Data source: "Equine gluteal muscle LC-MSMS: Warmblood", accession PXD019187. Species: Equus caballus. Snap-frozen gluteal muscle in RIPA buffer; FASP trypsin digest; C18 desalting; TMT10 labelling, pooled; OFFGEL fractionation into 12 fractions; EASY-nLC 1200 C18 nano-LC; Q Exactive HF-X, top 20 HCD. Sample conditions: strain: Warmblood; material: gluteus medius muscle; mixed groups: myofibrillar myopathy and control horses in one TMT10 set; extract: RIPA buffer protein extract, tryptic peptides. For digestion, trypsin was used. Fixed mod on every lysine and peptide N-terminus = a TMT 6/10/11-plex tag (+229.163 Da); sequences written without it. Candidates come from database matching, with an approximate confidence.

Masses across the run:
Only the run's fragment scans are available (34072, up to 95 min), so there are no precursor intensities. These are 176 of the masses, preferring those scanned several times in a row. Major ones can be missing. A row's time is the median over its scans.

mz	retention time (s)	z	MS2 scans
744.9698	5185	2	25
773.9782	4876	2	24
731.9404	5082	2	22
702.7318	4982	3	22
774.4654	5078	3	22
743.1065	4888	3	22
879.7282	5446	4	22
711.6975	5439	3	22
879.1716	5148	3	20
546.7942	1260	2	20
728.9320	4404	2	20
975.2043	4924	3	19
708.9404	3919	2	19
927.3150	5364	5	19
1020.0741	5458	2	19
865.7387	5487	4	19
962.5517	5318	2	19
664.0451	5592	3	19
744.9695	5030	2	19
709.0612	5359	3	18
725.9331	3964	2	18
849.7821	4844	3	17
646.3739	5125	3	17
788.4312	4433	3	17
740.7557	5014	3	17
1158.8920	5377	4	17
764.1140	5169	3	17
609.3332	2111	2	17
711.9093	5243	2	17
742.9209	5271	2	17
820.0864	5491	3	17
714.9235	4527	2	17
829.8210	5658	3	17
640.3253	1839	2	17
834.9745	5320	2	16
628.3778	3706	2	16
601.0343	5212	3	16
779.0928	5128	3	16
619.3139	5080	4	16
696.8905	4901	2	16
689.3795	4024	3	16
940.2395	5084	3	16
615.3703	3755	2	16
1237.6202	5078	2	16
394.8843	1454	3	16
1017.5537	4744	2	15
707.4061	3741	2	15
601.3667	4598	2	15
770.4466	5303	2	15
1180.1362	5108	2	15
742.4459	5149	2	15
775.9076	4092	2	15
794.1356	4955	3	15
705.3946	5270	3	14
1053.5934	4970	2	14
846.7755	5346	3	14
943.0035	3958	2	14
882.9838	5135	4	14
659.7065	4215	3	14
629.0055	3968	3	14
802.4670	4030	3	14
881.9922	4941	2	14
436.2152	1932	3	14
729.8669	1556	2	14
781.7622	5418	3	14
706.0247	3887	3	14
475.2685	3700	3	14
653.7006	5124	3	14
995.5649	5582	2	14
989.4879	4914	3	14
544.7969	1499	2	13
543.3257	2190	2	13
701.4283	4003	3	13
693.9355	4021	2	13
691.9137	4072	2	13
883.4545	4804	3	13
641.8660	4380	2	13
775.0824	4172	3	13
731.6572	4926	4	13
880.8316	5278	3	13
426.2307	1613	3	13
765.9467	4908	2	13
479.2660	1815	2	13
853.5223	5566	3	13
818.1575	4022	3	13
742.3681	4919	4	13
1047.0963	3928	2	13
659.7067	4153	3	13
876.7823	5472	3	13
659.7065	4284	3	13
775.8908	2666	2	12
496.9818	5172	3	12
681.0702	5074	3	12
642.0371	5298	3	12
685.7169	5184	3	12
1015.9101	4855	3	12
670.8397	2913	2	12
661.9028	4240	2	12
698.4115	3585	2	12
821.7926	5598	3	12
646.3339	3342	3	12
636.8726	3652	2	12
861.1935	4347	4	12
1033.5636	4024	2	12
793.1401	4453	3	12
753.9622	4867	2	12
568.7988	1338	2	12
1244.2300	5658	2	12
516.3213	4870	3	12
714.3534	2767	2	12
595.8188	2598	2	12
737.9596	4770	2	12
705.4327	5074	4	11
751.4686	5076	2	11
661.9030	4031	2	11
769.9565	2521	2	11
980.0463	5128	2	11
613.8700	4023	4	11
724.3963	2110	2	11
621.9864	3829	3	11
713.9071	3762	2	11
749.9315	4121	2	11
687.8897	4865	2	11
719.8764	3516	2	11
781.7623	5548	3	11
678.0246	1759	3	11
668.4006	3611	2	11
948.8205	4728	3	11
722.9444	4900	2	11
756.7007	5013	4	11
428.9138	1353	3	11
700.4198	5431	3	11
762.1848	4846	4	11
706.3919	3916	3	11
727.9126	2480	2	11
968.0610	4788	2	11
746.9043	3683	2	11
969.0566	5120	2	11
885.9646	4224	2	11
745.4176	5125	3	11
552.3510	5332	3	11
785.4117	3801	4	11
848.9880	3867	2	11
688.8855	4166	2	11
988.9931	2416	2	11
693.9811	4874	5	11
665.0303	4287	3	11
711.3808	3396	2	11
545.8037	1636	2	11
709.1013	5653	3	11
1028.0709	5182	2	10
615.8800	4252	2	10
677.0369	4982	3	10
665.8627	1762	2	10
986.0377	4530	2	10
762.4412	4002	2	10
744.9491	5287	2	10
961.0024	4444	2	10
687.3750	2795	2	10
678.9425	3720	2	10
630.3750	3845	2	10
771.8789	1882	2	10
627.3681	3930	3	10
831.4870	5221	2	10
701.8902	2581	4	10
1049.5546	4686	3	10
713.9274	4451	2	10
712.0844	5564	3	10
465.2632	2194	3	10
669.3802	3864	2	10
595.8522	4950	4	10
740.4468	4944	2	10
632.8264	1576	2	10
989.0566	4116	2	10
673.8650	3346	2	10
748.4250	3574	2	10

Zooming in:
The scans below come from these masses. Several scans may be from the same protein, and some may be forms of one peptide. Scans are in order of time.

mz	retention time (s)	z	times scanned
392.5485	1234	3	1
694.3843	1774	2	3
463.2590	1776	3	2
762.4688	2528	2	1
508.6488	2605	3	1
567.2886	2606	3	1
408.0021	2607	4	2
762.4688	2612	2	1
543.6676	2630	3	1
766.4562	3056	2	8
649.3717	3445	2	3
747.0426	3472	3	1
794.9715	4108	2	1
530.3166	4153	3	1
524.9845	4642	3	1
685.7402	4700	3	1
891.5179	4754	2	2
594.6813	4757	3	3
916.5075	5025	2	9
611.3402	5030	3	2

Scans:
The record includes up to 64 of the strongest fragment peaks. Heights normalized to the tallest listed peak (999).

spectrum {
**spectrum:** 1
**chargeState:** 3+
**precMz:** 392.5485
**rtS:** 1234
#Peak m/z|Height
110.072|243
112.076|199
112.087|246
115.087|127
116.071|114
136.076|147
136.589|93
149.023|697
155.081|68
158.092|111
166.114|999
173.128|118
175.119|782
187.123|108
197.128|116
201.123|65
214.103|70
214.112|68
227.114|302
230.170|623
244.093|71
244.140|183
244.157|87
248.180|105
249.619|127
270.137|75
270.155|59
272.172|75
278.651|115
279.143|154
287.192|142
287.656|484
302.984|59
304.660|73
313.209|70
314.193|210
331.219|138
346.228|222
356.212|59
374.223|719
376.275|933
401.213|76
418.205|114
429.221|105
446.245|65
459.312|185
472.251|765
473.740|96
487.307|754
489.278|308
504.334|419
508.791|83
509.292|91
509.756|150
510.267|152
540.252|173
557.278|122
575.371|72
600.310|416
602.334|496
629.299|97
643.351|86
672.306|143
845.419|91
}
Suggested sequence: GSLDQDRR
Assignment confidence: secure, 99%
Other contenders: nothing close
Protein: Glutathione synthetase (GSS, A0A9L0TCI5)
Peak assignments: y1 175.119, y2 331.219, y2^2 166.114, y3 446.245, y4^2 287.656, b1 287.192, b2 374.223, b3 487.307, b4 602.334, b6 845.419, y1-17 158.092, y2-18 313.209, y2-17 314.193, y3-17 429.221, y4-17 557.278, y4-18^2 278.651, y4-17^2 279.143, y5-17 672.306, b2-18 356.212, a2 346.228, a3 459.312, SL-28 internal 173.128, SL internal 201.123, DQ internal 244.093, imm. R-17 112.087, intact tag 230.170

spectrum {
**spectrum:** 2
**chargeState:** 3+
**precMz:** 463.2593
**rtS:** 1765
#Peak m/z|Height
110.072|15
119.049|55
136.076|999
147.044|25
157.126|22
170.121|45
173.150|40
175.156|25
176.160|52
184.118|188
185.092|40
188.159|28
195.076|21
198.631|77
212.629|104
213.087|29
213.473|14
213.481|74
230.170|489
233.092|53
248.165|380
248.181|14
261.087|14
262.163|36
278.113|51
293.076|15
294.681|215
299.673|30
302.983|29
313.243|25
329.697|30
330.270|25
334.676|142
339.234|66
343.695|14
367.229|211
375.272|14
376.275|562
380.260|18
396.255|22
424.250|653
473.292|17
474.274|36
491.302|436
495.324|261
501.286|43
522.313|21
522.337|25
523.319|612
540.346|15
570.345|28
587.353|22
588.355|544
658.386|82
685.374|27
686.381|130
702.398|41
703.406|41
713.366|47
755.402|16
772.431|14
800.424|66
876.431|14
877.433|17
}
Suggested sequence: HGVYNPDK
Assignment confidence: secure, 99%
Other contenders: nothing close
Protein: Malate dehydrogenase (MDH2, F6TYW4)
Peak assignments: y1 376.275, y2 491.302, y3 588.355, y3^2 294.681, y4 702.398, b1 367.229, b1^2 184.118, b2 424.250, b2^2 212.629, b3 523.319, b3^2 262.163, b4 686.381, b4^2 343.695, b5 800.424, y2-18 473.292, y2-17 474.274, y3-18 570.345, y4-17 685.374, a1 339.234, a2 396.255, a3 495.324, a4 658.386, a5 772.431, PD-28 internal 185.092, PD internal 213.087, YN internal 278.113, imm. H 110.072, imm. Y 136.076, intact tag 230.170

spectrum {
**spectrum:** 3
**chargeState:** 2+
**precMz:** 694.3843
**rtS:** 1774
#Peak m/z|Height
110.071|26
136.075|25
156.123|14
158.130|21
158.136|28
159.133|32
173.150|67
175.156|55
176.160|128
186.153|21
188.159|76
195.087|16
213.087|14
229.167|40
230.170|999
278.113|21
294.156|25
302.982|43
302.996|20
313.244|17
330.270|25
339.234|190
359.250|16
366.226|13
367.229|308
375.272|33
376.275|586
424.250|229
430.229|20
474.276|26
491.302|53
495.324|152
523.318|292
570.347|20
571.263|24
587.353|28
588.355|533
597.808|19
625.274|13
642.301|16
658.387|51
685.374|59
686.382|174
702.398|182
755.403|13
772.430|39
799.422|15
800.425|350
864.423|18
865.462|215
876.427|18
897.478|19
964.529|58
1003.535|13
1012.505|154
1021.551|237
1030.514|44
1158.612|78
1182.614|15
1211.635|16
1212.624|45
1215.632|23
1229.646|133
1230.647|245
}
Same neutral mass as scan 2, in a different charge state and at about the same time. Shared peaks include that scan's b2, b3, b4, b5, y1, y2, y3 and y4.
Suggested sequence: HGVYNPDK
Assignment confidence: secure, 99%
Other contenders: nothing close
Protein: Malate dehydrogenase (MDH2, F6TYW4)
Peak assignments: y1 376.275, y2 491.302, y3 588.355, y4 702.398, y5 865.462, y6 964.529, y7 1021.551, b1 367.229, b2 424.250, b3 523.318, b4 686.382, b5 800.425, b6 897.478, b7 1012.505, y1-17 359.250, y2-17 474.276, y3-18 570.347, y7-18 1003.535, a1 339.234, a3 495.324, a4 658.387, a5 772.430, PD internal 213.087, YN internal 278.113, imm. H 110.071, imm. Y 136.075, intact tag 230.170

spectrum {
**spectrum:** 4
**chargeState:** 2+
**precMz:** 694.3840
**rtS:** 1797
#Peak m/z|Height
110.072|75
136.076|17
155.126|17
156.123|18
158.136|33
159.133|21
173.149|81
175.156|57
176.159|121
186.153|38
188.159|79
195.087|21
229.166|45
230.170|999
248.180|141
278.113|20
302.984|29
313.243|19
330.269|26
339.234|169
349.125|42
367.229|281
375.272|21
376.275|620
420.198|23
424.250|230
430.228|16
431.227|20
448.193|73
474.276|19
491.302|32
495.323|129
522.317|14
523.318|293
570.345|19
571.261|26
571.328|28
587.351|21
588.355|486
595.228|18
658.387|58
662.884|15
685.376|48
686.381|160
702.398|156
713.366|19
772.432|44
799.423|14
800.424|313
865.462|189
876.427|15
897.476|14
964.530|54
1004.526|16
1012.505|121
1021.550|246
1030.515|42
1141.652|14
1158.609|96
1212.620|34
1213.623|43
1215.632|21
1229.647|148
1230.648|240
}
The same precursor as scan 3 and at about the same time. Shared peaks include scan 3's b7, y1, y2, y3, y4, y5, y6 and y7.
Suggested sequence: HGVYNPDK
Assignment confidence: secure, 99%
Other contenders: nothing close
Protein: Malate dehydrogenase (MDH2, F6TYW4)
Peak assignments: y1 376.275, y2 491.302, y3 588.355, y4 702.398, y5 865.462, y6 964.530, y7 1021.550, b1 367.229, b2 424.250, b3 523.318, b4 686.381, b5 800.424, b6 897.476, b7 1012.505, y2-17 474.276, y3-18 570.345, y3-17 571.328, y7-17 1004.526, a1 339.234, a3 495.323, a4 658.387, a5 772.432, YN internal 278.113, imm. H 110.072, imm. Y 136.076, intact tag 230.170

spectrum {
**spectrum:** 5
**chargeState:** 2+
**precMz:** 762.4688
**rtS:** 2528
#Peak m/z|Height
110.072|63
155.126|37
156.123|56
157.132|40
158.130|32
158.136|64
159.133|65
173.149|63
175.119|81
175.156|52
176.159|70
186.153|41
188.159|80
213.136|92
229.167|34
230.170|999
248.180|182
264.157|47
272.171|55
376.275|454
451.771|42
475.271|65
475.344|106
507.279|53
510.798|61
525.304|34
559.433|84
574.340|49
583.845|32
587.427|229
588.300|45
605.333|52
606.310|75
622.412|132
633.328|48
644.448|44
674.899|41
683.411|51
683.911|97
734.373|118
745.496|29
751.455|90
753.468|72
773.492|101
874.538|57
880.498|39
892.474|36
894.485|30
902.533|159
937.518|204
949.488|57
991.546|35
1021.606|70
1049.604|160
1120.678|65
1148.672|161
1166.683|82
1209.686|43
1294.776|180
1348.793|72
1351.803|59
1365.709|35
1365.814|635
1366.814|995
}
Suggested sequence: KGEEFVK
Assignment confidence: secure, 99%
Other contenders: nothing close
Protein: Malate dehydrogenase (MDH2, F6TYW4)
Peak assignments: y1 376.275, y2 475.344, y3 622.412, y4 751.455, y5 880.498, y6 937.518, b1 587.427, b2 644.448, b3 773.492, b4 902.533, b4^2 451.771, b5 1049.604, b5^2 525.304, b6 1148.672, a1 559.433, a3 745.496, a4 874.538, a5 1021.606, a6 1120.678, p-18^2 753.468, intact tag 230.170

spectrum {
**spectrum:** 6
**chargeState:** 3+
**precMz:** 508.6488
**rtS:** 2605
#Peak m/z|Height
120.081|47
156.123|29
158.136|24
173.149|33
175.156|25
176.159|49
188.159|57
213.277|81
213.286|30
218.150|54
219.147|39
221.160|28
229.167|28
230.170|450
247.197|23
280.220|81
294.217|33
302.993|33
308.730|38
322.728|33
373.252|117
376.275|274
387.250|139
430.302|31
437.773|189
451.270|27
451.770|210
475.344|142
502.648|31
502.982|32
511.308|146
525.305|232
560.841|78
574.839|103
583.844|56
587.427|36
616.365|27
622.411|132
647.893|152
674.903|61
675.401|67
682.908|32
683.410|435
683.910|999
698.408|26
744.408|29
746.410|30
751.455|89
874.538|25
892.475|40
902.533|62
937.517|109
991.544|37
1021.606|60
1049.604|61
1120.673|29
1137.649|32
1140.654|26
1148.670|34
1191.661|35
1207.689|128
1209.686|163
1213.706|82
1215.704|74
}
Same neutral mass as scan 5, at another charge. Recurring here: scan 5's b5, b5^2, b6, y1, y2, y3, y4 and y6.
Suggested sequence: KGEEFVK
Assignment confidence: secure, 99%
Other contenders: nothing close
Protein: Malate dehydrogenase (MDH2, F6TYW4)
Peak assignments: y1 376.275, y2 475.344, y3 622.411, y4 751.455, y6 937.517, b1 587.427, b1^2 294.217, b2^2 322.728, b3^2 387.250, b4 902.533, b4^2 451.770, b5 1049.604, b5^2 525.305, b6 1148.670, b6^2 574.839, a4 874.538, a5 1021.606, a6 1120.673, p-18^3 502.648, imm. F 120.081, intact tag 230.170, p-18^3 isotope 502.982

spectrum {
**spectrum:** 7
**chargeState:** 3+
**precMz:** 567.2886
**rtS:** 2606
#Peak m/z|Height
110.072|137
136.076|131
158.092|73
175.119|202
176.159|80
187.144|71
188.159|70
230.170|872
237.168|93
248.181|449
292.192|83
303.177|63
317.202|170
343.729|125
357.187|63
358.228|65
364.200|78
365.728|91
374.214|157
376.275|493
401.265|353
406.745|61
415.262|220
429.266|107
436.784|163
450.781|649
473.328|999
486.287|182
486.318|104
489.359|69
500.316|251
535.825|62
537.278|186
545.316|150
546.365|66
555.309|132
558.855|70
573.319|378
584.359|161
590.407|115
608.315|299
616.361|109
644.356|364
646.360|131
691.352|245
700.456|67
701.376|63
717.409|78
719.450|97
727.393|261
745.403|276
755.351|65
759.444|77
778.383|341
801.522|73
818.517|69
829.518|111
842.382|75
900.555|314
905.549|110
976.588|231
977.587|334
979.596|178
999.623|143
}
Suggested sequence: AGAGSATLSM[Oxidation]AYAGAR
Assignment confidence: secure, 99%
Other contenders: nothing close
Protein: Malate dehydrogenase (MDH2, F6TYW4)
Peak assignments: y1 175.119, y3 303.177, y4 374.214, y5 537.278, y6 608.315, y7 755.351, y8 842.382, b2 358.228, b3 429.266, b4 486.287, b5 573.319, b6 644.356, b7 745.403, y1-17 158.092, y4-17 357.187, y7-64 691.352, y8-64 778.383, b5-18 555.309, b7-18 727.393, a6 616.361, a7 717.409, imm. Y 136.076, intact tag 230.170

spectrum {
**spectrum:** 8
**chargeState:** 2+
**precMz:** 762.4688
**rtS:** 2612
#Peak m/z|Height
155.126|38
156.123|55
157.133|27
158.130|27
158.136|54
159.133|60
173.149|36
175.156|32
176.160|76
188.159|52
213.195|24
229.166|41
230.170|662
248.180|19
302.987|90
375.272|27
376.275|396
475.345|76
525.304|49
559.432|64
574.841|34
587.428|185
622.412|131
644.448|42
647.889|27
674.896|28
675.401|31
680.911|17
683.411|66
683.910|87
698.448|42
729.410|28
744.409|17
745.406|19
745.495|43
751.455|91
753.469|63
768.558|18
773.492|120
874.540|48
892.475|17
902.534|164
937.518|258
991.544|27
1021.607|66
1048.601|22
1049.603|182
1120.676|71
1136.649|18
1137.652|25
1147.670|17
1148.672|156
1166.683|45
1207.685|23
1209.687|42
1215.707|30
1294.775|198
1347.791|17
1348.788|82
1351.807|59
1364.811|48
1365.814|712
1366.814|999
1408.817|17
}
Same precursor as scan 5. The peaks in common include scan 5's b5, b5^2, b6, y1, y2, y3, y4 and y6.
Suggested sequence: KGEEFVK
Assignment confidence: secure, 99%
Other contenders: nothing close
Protein: Malate dehydrogenase (MDH2, F6TYW4)
Peak assignments: y1 376.275, y2 475.345, y3 622.412, y4 751.455, y6 937.518, b1 587.428, b2 644.448, b3 773.492, b4 902.534, b5 1049.603, b5^2 525.304, b6 1148.672, b6^2 574.841, a1 559.432, a3 745.495, a4 874.540, a5 1021.607, a6 1120.676, p-18^2 753.469, intact tag 230.170

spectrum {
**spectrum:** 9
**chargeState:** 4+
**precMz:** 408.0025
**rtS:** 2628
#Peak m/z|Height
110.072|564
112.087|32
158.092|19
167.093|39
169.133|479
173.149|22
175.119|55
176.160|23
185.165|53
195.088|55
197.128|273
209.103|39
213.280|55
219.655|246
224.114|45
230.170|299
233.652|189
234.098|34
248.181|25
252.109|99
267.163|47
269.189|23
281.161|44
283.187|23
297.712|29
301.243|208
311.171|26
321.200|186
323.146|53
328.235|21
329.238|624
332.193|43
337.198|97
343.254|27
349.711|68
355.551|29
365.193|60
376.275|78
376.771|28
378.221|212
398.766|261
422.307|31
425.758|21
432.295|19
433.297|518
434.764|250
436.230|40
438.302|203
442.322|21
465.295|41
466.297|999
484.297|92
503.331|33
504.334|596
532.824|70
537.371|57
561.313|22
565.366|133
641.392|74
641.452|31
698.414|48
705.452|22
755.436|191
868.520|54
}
Suggested sequence: VHVPVIGGHAGK
Assignment confidence: secure, 99%
Other contenders: nothing close
Protein: Malate dehydrogenase (MDH2, F6TYW4)
Peak assignments: y1 376.275, y2 433.297, y3 504.334, y4 641.392, y4^2 321.200, y5 698.414, y5^2 349.711, y6 755.436, y6^2 378.221, y7 868.520, y7^2 434.764, y8^2 484.297, y9^2 532.824, y9^3 355.551, b1 329.238, b2 466.297, b2^2 233.652, b3 565.366, b3^2 283.187, a1 301.243, a2 438.302, a3 537.371, GH-28 internal 167.093, VP-28 internal 169.133, GH internal 195.088, VP internal 197.128, HA internal 209.103, GGH internal 252.109, GGHA internal 323.146, IGGH internal 365.193, PVIGGH internal 561.313, imm. H 110.072, intact tag 230.170

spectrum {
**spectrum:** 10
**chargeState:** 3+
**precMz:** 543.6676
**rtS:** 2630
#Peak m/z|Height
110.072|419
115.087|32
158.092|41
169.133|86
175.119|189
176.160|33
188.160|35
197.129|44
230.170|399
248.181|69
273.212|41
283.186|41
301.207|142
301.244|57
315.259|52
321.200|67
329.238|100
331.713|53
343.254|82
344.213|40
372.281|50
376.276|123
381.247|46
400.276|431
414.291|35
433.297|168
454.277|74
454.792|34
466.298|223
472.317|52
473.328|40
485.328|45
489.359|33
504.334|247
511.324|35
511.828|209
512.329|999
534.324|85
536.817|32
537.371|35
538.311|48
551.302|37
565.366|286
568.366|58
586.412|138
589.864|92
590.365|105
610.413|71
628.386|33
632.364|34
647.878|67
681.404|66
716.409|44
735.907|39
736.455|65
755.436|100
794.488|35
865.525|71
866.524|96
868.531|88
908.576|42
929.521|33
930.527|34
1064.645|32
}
Same neutral mass as scan 9, at another charge and at about the same time. The peaks in common include that scan's b2, b3, b3^2, y1, y2, y3, y4^2 and y6.
Suggested sequence: VHVPVIGGHAGK
Assignment confidence: secure, 99%
Other contenders: nothing close
Protein: Malate dehydrogenase (MDH2, F6TYW4)
Peak assignments: y1 376.276, y2 433.297, y3 504.334, y4^2 321.200, y6 755.436, y9 1064.645, b1 329.238, b2 466.298, b3 565.366, b3^2 283.186, b4^2 331.713, b5^2 381.247, a1 301.244, a3 537.371, imm. H 110.072, intact tag 230.170

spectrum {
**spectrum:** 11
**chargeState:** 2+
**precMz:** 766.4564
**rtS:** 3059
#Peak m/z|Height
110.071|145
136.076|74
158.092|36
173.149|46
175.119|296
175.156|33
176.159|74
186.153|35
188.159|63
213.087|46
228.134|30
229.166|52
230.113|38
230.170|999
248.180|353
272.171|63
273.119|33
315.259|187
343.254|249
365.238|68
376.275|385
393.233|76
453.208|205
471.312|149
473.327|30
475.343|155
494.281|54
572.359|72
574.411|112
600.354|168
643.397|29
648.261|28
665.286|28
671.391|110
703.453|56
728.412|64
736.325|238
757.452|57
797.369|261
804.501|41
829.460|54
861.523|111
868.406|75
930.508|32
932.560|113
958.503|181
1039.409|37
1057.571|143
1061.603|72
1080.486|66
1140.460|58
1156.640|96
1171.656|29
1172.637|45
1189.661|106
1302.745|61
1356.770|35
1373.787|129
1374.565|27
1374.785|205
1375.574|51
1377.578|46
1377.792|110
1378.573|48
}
Suggested sequence: IQEAGTEVVK
Assignment confidence: secure, 99%
Other contenders: nothing close
Protein: Malate dehydrogenase (MDH2, F6TYW4)
Peak assignments: y1 376.275, y2 475.343, y3 574.411, y4 703.453, y5 804.501, y6 861.523, y7 932.560, y8 1061.603, y9 1189.661, b1 343.254, b2 471.312, b3 600.354, b4 671.391, b5 728.412, b6 829.460, b7 958.503, b8 1057.571, b9 1156.640, y9-18 1171.656, y9-17 1172.637, a1 315.259, a3 572.359, a4 643.397, a7 930.508, p-18^2 757.452, AGT internal 230.113, intact tag 230.170
Probably mixed in: YTMGDAPDYDR/2 at m/z 766.85, with y1 175.119, y3 453.208, b2 494.281, y5 665.286, y6 736.325, b5 797.369, b6 868.406, y9 1039.409, b8 1080.486, y10 1140.460

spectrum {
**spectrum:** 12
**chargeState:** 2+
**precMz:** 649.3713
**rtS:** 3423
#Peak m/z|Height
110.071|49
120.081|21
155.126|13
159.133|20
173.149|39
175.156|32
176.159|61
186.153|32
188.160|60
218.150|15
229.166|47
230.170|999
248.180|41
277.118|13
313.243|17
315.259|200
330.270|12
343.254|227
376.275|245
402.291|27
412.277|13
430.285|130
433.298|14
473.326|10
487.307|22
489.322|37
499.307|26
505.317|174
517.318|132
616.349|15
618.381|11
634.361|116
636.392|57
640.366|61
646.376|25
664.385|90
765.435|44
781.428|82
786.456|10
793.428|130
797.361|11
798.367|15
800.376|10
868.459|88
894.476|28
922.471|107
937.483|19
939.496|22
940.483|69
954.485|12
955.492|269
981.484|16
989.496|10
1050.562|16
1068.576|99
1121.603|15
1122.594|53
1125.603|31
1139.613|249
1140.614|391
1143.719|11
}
Suggested sequence: LSSFEEK
Assignment confidence: secure, 99%
Other contenders: nothing close
Protein: Malate dehydrogenase (MDH2, F6TYW4)
Peak assignments: y1 376.275, y2 505.317, y3 634.361, y4 781.428, y5 868.459, y6 955.492, b1 343.254, b2 430.285, b3 517.318, b4 664.385, b5 793.428, b6 922.471, y2-18 487.307, y3-18 616.349, y6-18 937.483, b2-18 412.277, b3-18 499.307, b4-18 646.376, a1 315.259, a2 402.291, a3 489.322, a4 636.392, a5 765.435, a6 894.476, p-18^2 640.366, FE internal 277.118, imm. F 120.081, intact tag 230.170

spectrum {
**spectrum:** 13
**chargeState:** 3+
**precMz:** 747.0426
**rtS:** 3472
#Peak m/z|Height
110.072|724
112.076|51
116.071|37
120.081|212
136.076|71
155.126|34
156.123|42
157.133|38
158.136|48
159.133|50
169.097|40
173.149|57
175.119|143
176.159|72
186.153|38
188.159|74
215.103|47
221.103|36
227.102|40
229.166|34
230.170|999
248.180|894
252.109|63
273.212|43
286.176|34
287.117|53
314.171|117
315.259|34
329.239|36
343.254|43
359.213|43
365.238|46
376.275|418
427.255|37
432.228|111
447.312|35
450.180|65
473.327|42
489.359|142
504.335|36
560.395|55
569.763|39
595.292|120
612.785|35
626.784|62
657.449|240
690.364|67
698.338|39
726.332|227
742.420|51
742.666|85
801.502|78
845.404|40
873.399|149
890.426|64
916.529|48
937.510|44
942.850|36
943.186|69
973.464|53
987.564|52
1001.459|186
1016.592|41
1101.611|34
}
Suggested sequence: SDYMFQHNADGSPALK
Assignment confidence: secure, 99%
Other contenders: nothing close
Protein: Glutathione synthetase (GSS, A0A9L0TCI5)
Peak assignments: y1 376.275, y2 489.359, y3 560.395, y4 657.449, y6 801.502, y7 916.529, y8 987.564, y9 1101.611, b2 432.228, b3 595.292, b4 726.332, b5 873.399, b6 1001.459, b7^2 569.763, b8^2 626.784, a4 698.338, a5 845.404, a6 973.464, PA internal 169.097, HN internal 252.109, imm. H 110.072, imm. F 120.081, imm. Y 136.076, intact tag 230.170

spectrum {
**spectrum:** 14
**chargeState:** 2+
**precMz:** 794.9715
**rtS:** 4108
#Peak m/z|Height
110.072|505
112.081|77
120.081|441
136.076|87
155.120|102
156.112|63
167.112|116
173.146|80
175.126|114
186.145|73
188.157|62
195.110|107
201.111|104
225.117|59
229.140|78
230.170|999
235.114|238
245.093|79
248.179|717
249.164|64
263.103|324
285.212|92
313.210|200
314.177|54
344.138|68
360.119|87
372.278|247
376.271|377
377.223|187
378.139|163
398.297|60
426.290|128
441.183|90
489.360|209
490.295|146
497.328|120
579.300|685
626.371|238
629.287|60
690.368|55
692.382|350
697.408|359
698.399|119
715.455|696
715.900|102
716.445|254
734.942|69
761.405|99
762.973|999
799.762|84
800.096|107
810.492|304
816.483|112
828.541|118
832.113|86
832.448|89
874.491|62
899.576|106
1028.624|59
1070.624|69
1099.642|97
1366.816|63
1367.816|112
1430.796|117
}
Suggested sequence: M[Oxidation]IAEALPELK
Assignment confidence: secure, 99%
Other contenders: nothing close
Protein: Malate dehydrogenase (MDH2, F6TYW4)
Peak assignments: y1 376.271, y2 489.360, y4 715.455, y5 828.541, y6 899.576, y7 1028.624, b4 690.368, b5 761.405, b6 874.491, b2-64 426.290, b3-64 497.328, b4-64 626.371, b5-64 697.408, b6-64 810.492, p-64^2 762.973, intact tag 230.170

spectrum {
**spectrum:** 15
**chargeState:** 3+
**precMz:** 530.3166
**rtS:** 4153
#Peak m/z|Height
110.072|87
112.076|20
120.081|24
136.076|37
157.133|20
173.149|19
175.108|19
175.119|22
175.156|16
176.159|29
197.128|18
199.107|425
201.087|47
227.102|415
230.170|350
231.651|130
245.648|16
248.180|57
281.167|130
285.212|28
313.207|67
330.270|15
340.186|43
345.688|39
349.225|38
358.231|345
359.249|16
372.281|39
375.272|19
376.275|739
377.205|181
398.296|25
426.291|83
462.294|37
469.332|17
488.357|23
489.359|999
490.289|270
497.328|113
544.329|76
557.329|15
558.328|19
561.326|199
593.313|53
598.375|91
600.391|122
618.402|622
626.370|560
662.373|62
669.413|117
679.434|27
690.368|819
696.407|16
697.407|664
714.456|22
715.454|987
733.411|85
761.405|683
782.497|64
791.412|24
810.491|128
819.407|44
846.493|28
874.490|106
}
Same neutral mass as scan 14, at another charge. Recurring here: scan 14's b4, b5, b6, y1, y2 and y4.
Suggested sequence: M[Oxidation]IAEALPELK
Assignment confidence: secure, 99%
Other contenders: nothing close
Protein: Malate dehydrogenase (MDH2, F6TYW4)
Peak assignments: y1 376.275, y2 489.359, y3 618.402, y4 715.454, y4^2 358.231, b1 377.205, b2 490.289, b3 561.326, b4 690.368, b5 761.405, b6 874.490, y1-17 359.249, y3-18 600.391, y4-18^2 349.225, b2-64 426.291, b3-64 497.328, b4-64 626.370, b5-64 697.407, b6-64 810.491, a2 462.294, a4 662.373, a5 733.411, a6 846.493, PE-28 internal 199.107, AE internal 201.087, PE internal 227.102, LPE internal 340.186, intact tag 230.170

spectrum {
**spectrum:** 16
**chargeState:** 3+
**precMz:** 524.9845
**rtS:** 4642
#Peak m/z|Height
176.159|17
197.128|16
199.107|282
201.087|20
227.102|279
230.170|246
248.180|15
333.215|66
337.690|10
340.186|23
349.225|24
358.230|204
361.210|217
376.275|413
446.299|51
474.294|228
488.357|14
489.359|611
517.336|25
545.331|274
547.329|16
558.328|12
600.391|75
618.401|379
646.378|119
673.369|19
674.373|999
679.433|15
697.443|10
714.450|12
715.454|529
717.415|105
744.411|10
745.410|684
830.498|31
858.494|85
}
Relative to scan 15, this peptide measures about 16.00 Da lighter. Shared peaks include that scan's y1, y2, y3, y4 and y4^2. Shifted by that mass: scan 15's b1 to 361.210, b2 to 474.294, b3 to 545.331, b4 to 674.373, b5 to 745.410.
Suggested sequence: MIAEALPELK
Assignment confidence: secure, 99%
Other contenders: nothing close
Protein: Malate dehydrogenase (MDH2, F6TYW4)
Peak assignments: y1 376.275, y2 489.359, y3 618.401, y4 715.454, y4^2 358.230, b1 361.210, b2 474.294, b3 545.331, b4 674.373, b5 745.410, b6 858.494, y3-18 600.391, y4-18 697.443, y4-18^2 349.225, a1 333.215, a2 446.299, a3 517.336, a4 646.378, a5 717.415, a6 830.498, PE-28 internal 199.107, AE internal 201.087, PE internal 227.102, LPE internal 340.186, intact tag 230.170

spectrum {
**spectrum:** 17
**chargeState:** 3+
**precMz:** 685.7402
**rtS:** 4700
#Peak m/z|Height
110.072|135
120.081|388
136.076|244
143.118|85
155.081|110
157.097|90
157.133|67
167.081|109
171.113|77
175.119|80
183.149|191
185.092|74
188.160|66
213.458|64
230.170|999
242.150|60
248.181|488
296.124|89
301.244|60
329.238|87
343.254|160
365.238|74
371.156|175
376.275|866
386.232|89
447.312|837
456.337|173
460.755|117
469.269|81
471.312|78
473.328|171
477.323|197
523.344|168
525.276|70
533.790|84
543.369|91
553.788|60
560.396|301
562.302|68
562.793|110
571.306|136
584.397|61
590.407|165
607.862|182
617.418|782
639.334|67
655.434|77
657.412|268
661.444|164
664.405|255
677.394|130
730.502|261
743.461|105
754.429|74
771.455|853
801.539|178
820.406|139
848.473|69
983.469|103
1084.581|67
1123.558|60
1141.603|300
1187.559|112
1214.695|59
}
Suggested sequence: ILSNNPSEGLALGIAK
Assignment confidence: secure, 99%
Other contenders: nothing close
Protein: Glutathione synthetase (GSS, A0A9L0TCI5)
Peak assignments: y1 376.275, y2 447.312, y3 560.396, y4 617.418, y5 730.502, y6 801.539, b1 343.254, b2 456.337, b3 543.369, b4 657.412, b5 771.455, b8 1084.581, b9 1141.603, y15-17^2 848.473, b5-17 754.429, a5 743.461, GL-28 internal 143.118, PS-28 internal 157.097, PS-18 internal 167.081, GL internal 171.113, PS internal 185.092, GLA internal 242.150, PSEG internal 371.156, intact tag 230.170

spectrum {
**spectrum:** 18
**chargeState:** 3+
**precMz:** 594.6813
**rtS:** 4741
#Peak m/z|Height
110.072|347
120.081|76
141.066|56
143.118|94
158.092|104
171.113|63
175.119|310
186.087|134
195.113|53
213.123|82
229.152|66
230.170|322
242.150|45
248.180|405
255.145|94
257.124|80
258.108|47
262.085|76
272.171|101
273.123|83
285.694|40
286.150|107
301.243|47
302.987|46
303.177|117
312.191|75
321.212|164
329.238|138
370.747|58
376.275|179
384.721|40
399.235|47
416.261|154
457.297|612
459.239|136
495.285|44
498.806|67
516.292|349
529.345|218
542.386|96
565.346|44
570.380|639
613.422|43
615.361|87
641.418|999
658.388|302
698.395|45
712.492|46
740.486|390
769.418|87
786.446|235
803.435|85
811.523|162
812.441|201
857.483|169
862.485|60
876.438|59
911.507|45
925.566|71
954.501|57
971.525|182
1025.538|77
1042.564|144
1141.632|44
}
Suggested sequence: AVGLAGTFRAFLSSR
Assignment confidence: uncertain, 50%
Other contenders: other (uncertain, 50%)
Protein: Collagen alpha-1(XVIII) chain (COL18A1, F6XNR9), if the peptide is right
Peak assignments: y1 175.119, b3 457.297, b4 570.380, b5 641.418, y1-17 158.092, a4 542.386, a5 613.422, GLA internal 242.150, imm. F 120.081, intact tag 230.170

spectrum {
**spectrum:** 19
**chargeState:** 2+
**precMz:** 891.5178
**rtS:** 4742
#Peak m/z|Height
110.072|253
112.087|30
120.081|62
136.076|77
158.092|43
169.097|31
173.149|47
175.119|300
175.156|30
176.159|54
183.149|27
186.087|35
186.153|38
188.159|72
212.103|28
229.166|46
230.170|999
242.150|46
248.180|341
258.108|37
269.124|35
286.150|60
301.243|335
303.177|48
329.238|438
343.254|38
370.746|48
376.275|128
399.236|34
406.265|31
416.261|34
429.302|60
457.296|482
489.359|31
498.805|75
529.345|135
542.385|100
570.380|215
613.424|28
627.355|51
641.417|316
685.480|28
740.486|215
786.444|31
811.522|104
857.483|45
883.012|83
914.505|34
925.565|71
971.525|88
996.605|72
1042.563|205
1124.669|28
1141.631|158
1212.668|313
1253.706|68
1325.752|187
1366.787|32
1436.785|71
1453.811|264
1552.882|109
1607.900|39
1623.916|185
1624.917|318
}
Suggested sequence: unassigned

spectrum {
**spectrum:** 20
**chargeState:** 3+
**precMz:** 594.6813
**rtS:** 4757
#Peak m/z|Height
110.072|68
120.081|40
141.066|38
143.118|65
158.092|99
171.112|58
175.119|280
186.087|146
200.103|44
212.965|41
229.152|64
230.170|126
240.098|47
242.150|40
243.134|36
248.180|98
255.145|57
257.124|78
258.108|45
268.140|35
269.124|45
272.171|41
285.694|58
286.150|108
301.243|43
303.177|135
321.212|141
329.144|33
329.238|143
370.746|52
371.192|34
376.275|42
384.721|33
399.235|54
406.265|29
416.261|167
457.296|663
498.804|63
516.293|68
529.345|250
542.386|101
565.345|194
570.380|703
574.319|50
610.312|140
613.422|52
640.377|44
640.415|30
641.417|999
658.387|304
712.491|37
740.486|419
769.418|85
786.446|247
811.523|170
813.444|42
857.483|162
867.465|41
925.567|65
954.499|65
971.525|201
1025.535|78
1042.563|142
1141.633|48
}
Suggested sequence: AVGLAGTFRAFLSSR
Assignment confidence: uncertain, 40%
Other contenders: other (uncertain, 60%)
Protein: Collagen alpha-1(XVIII) chain (COL18A1, F6XNR9), if the peptide is right
Peak assignments: y1 175.119, b3 457.296, b4 570.380, b5 641.417, y1-17 158.092, a4 542.386, a5 613.422, GLA internal 242.150, imm. F 120.081, intact tag 230.170

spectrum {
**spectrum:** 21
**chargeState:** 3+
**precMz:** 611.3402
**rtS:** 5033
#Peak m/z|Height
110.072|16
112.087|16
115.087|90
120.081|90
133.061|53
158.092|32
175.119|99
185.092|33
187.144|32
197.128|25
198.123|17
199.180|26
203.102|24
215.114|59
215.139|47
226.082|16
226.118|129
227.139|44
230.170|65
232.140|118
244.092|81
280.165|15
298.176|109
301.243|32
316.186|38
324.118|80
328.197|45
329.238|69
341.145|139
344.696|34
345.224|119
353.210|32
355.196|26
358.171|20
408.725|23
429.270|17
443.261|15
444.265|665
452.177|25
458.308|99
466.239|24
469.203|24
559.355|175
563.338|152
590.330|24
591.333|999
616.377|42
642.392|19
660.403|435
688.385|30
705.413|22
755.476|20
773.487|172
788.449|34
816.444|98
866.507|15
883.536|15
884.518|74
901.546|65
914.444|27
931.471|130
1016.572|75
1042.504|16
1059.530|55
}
Suggested sequence: VDFPQDQLTTLIGR
Assignment confidence: secure, 99%
Other contenders: nothing close
Protein: Malate dehydrogenase (MDH2, F6TYW4)
Peak assignments: y1 175.119, y2 232.140, y3 345.224, y4 458.308, y5 559.355, y6 660.403, y7 773.487, y8 901.546, y9 1016.572, b1 329.238, b2 444.265, b3 591.333, b4 688.385, b5 816.444, b6 931.471, b7 1059.530, y1-17 158.092, y2-17 215.114, y3-17 328.197, y6-18 642.392, y7-18 755.476, y8-18 883.536, y8-17 884.518, b6-17 914.444, b7-17 1042.504, a1 301.243, a3 563.338, a5 788.449, TT-18 internal 185.092, LT-28 internal 187.144, LT-18 internal 197.128, PQ-28 internal 198.123, TT internal 203.102, LT internal 215.139, PQ internal 226.118, QD internal 244.092, LTT-18 internal 298.176, LTT internal 316.186, PQD internal 341.145, LTTL internal 429.270, PQDQ internal 469.203, imm. R-17 112.087, imm. F 120.081, intact tag 230.170

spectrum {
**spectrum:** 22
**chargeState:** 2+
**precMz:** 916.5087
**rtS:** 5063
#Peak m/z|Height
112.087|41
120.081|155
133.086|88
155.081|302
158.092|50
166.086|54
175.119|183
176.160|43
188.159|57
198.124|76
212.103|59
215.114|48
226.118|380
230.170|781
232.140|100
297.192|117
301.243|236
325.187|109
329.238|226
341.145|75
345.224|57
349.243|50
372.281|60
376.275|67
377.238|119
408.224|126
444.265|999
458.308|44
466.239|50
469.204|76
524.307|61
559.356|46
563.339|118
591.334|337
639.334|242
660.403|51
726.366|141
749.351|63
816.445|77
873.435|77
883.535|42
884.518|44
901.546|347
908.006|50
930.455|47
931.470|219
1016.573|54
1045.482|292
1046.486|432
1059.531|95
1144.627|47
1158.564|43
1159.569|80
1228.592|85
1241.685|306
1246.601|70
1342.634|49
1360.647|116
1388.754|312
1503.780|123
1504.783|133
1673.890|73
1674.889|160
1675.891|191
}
The same neutral mass as scan 21, at another charge. The peaks in common include scan 21's y1, y2, y3, y4, y5, y6, y8 and y9.
Suggested sequence: VDFPQDQLTTLIGR
Assignment confidence: secure, 99%
Other contenders: nothing close
Protein: Malate dehydrogenase (MDH2, F6TYW4)
Peak assignments: y1 175.119, y2 232.140, y3 345.224, y4 458.308, y5 559.356, y6 660.403, y8 901.546, y9 1016.573, y10 1144.627, y11 1241.685, y12 1388.754, y13 1503.780, b1 329.238, b2 444.265, b3 591.334, b5 816.445, b6 931.470, b7 1059.531, y1-17 158.092, y2-17 215.114, y8-18 883.535, y8-17 884.518, a1 301.243, a3 563.339, PQ-28 internal 198.124, PQ internal 226.118, PQD internal 341.145, PQDQ internal 469.204, imm. R-17 112.087, imm. F 120.081, intact tag 230.170, y13 isotope 1504.783

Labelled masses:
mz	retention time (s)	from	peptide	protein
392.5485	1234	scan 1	GSLDQDRR	GSS
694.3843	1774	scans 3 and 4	HGVYNPDK	MDH2
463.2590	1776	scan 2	HGVYNPDK	MDH2
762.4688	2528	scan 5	KGEEFVK	MDH2
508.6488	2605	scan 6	KGEEFVK	MDH2
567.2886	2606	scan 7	AGAGSATLSM[Oxidation]AYAGAR	MDH2
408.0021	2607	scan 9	VHVPVIGGHAGK	MDH2
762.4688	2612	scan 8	KGEEFVK	MDH2
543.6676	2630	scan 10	VHVPVIGGHAGK	MDH2
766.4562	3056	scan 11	IQEAGTEVVK	MDH2
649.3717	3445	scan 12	LSSFEEK	MDH2
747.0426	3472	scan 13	SDYMFQHNADGSPALK	GSS
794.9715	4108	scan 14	M[Oxidation]IAEALPELK	MDH2
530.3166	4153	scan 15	M[Oxidation]IAEALPELK	MDH2
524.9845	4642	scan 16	MIAEALPELK	MDH2
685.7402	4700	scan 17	ILSNNPSEGLALGIAK	GSS
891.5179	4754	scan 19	unlabelled	-
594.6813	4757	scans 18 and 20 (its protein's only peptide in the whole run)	AVGLAGTFRAFLSSR (uncertain)	COL18A1, if the peptide is right (rests on one peptide)
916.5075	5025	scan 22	VDFPQDQLTTLIGR	MDH2
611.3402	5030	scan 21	VDFPQDQLTTLIGR	MDH2

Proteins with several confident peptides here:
- Scans 1, 13 and 17: 3 peptides of Glutathione synthetase (GSS, A0A9L0TCI5). These scans cover residues 144-159, 197-212 and 264-271 of its 492 residues.
- Scans 2, 3, 4, 5, 6, 7, 8, 9, 10, 11, 12, 14, 15, 16, 21 and 22: 8 peptides of Malate dehydrogenase (MDH2, F6TYW4). These scans cover residues 158-165, 192-203, 216-239, 242-257, 308-324 and 329-335 of its 338 residues.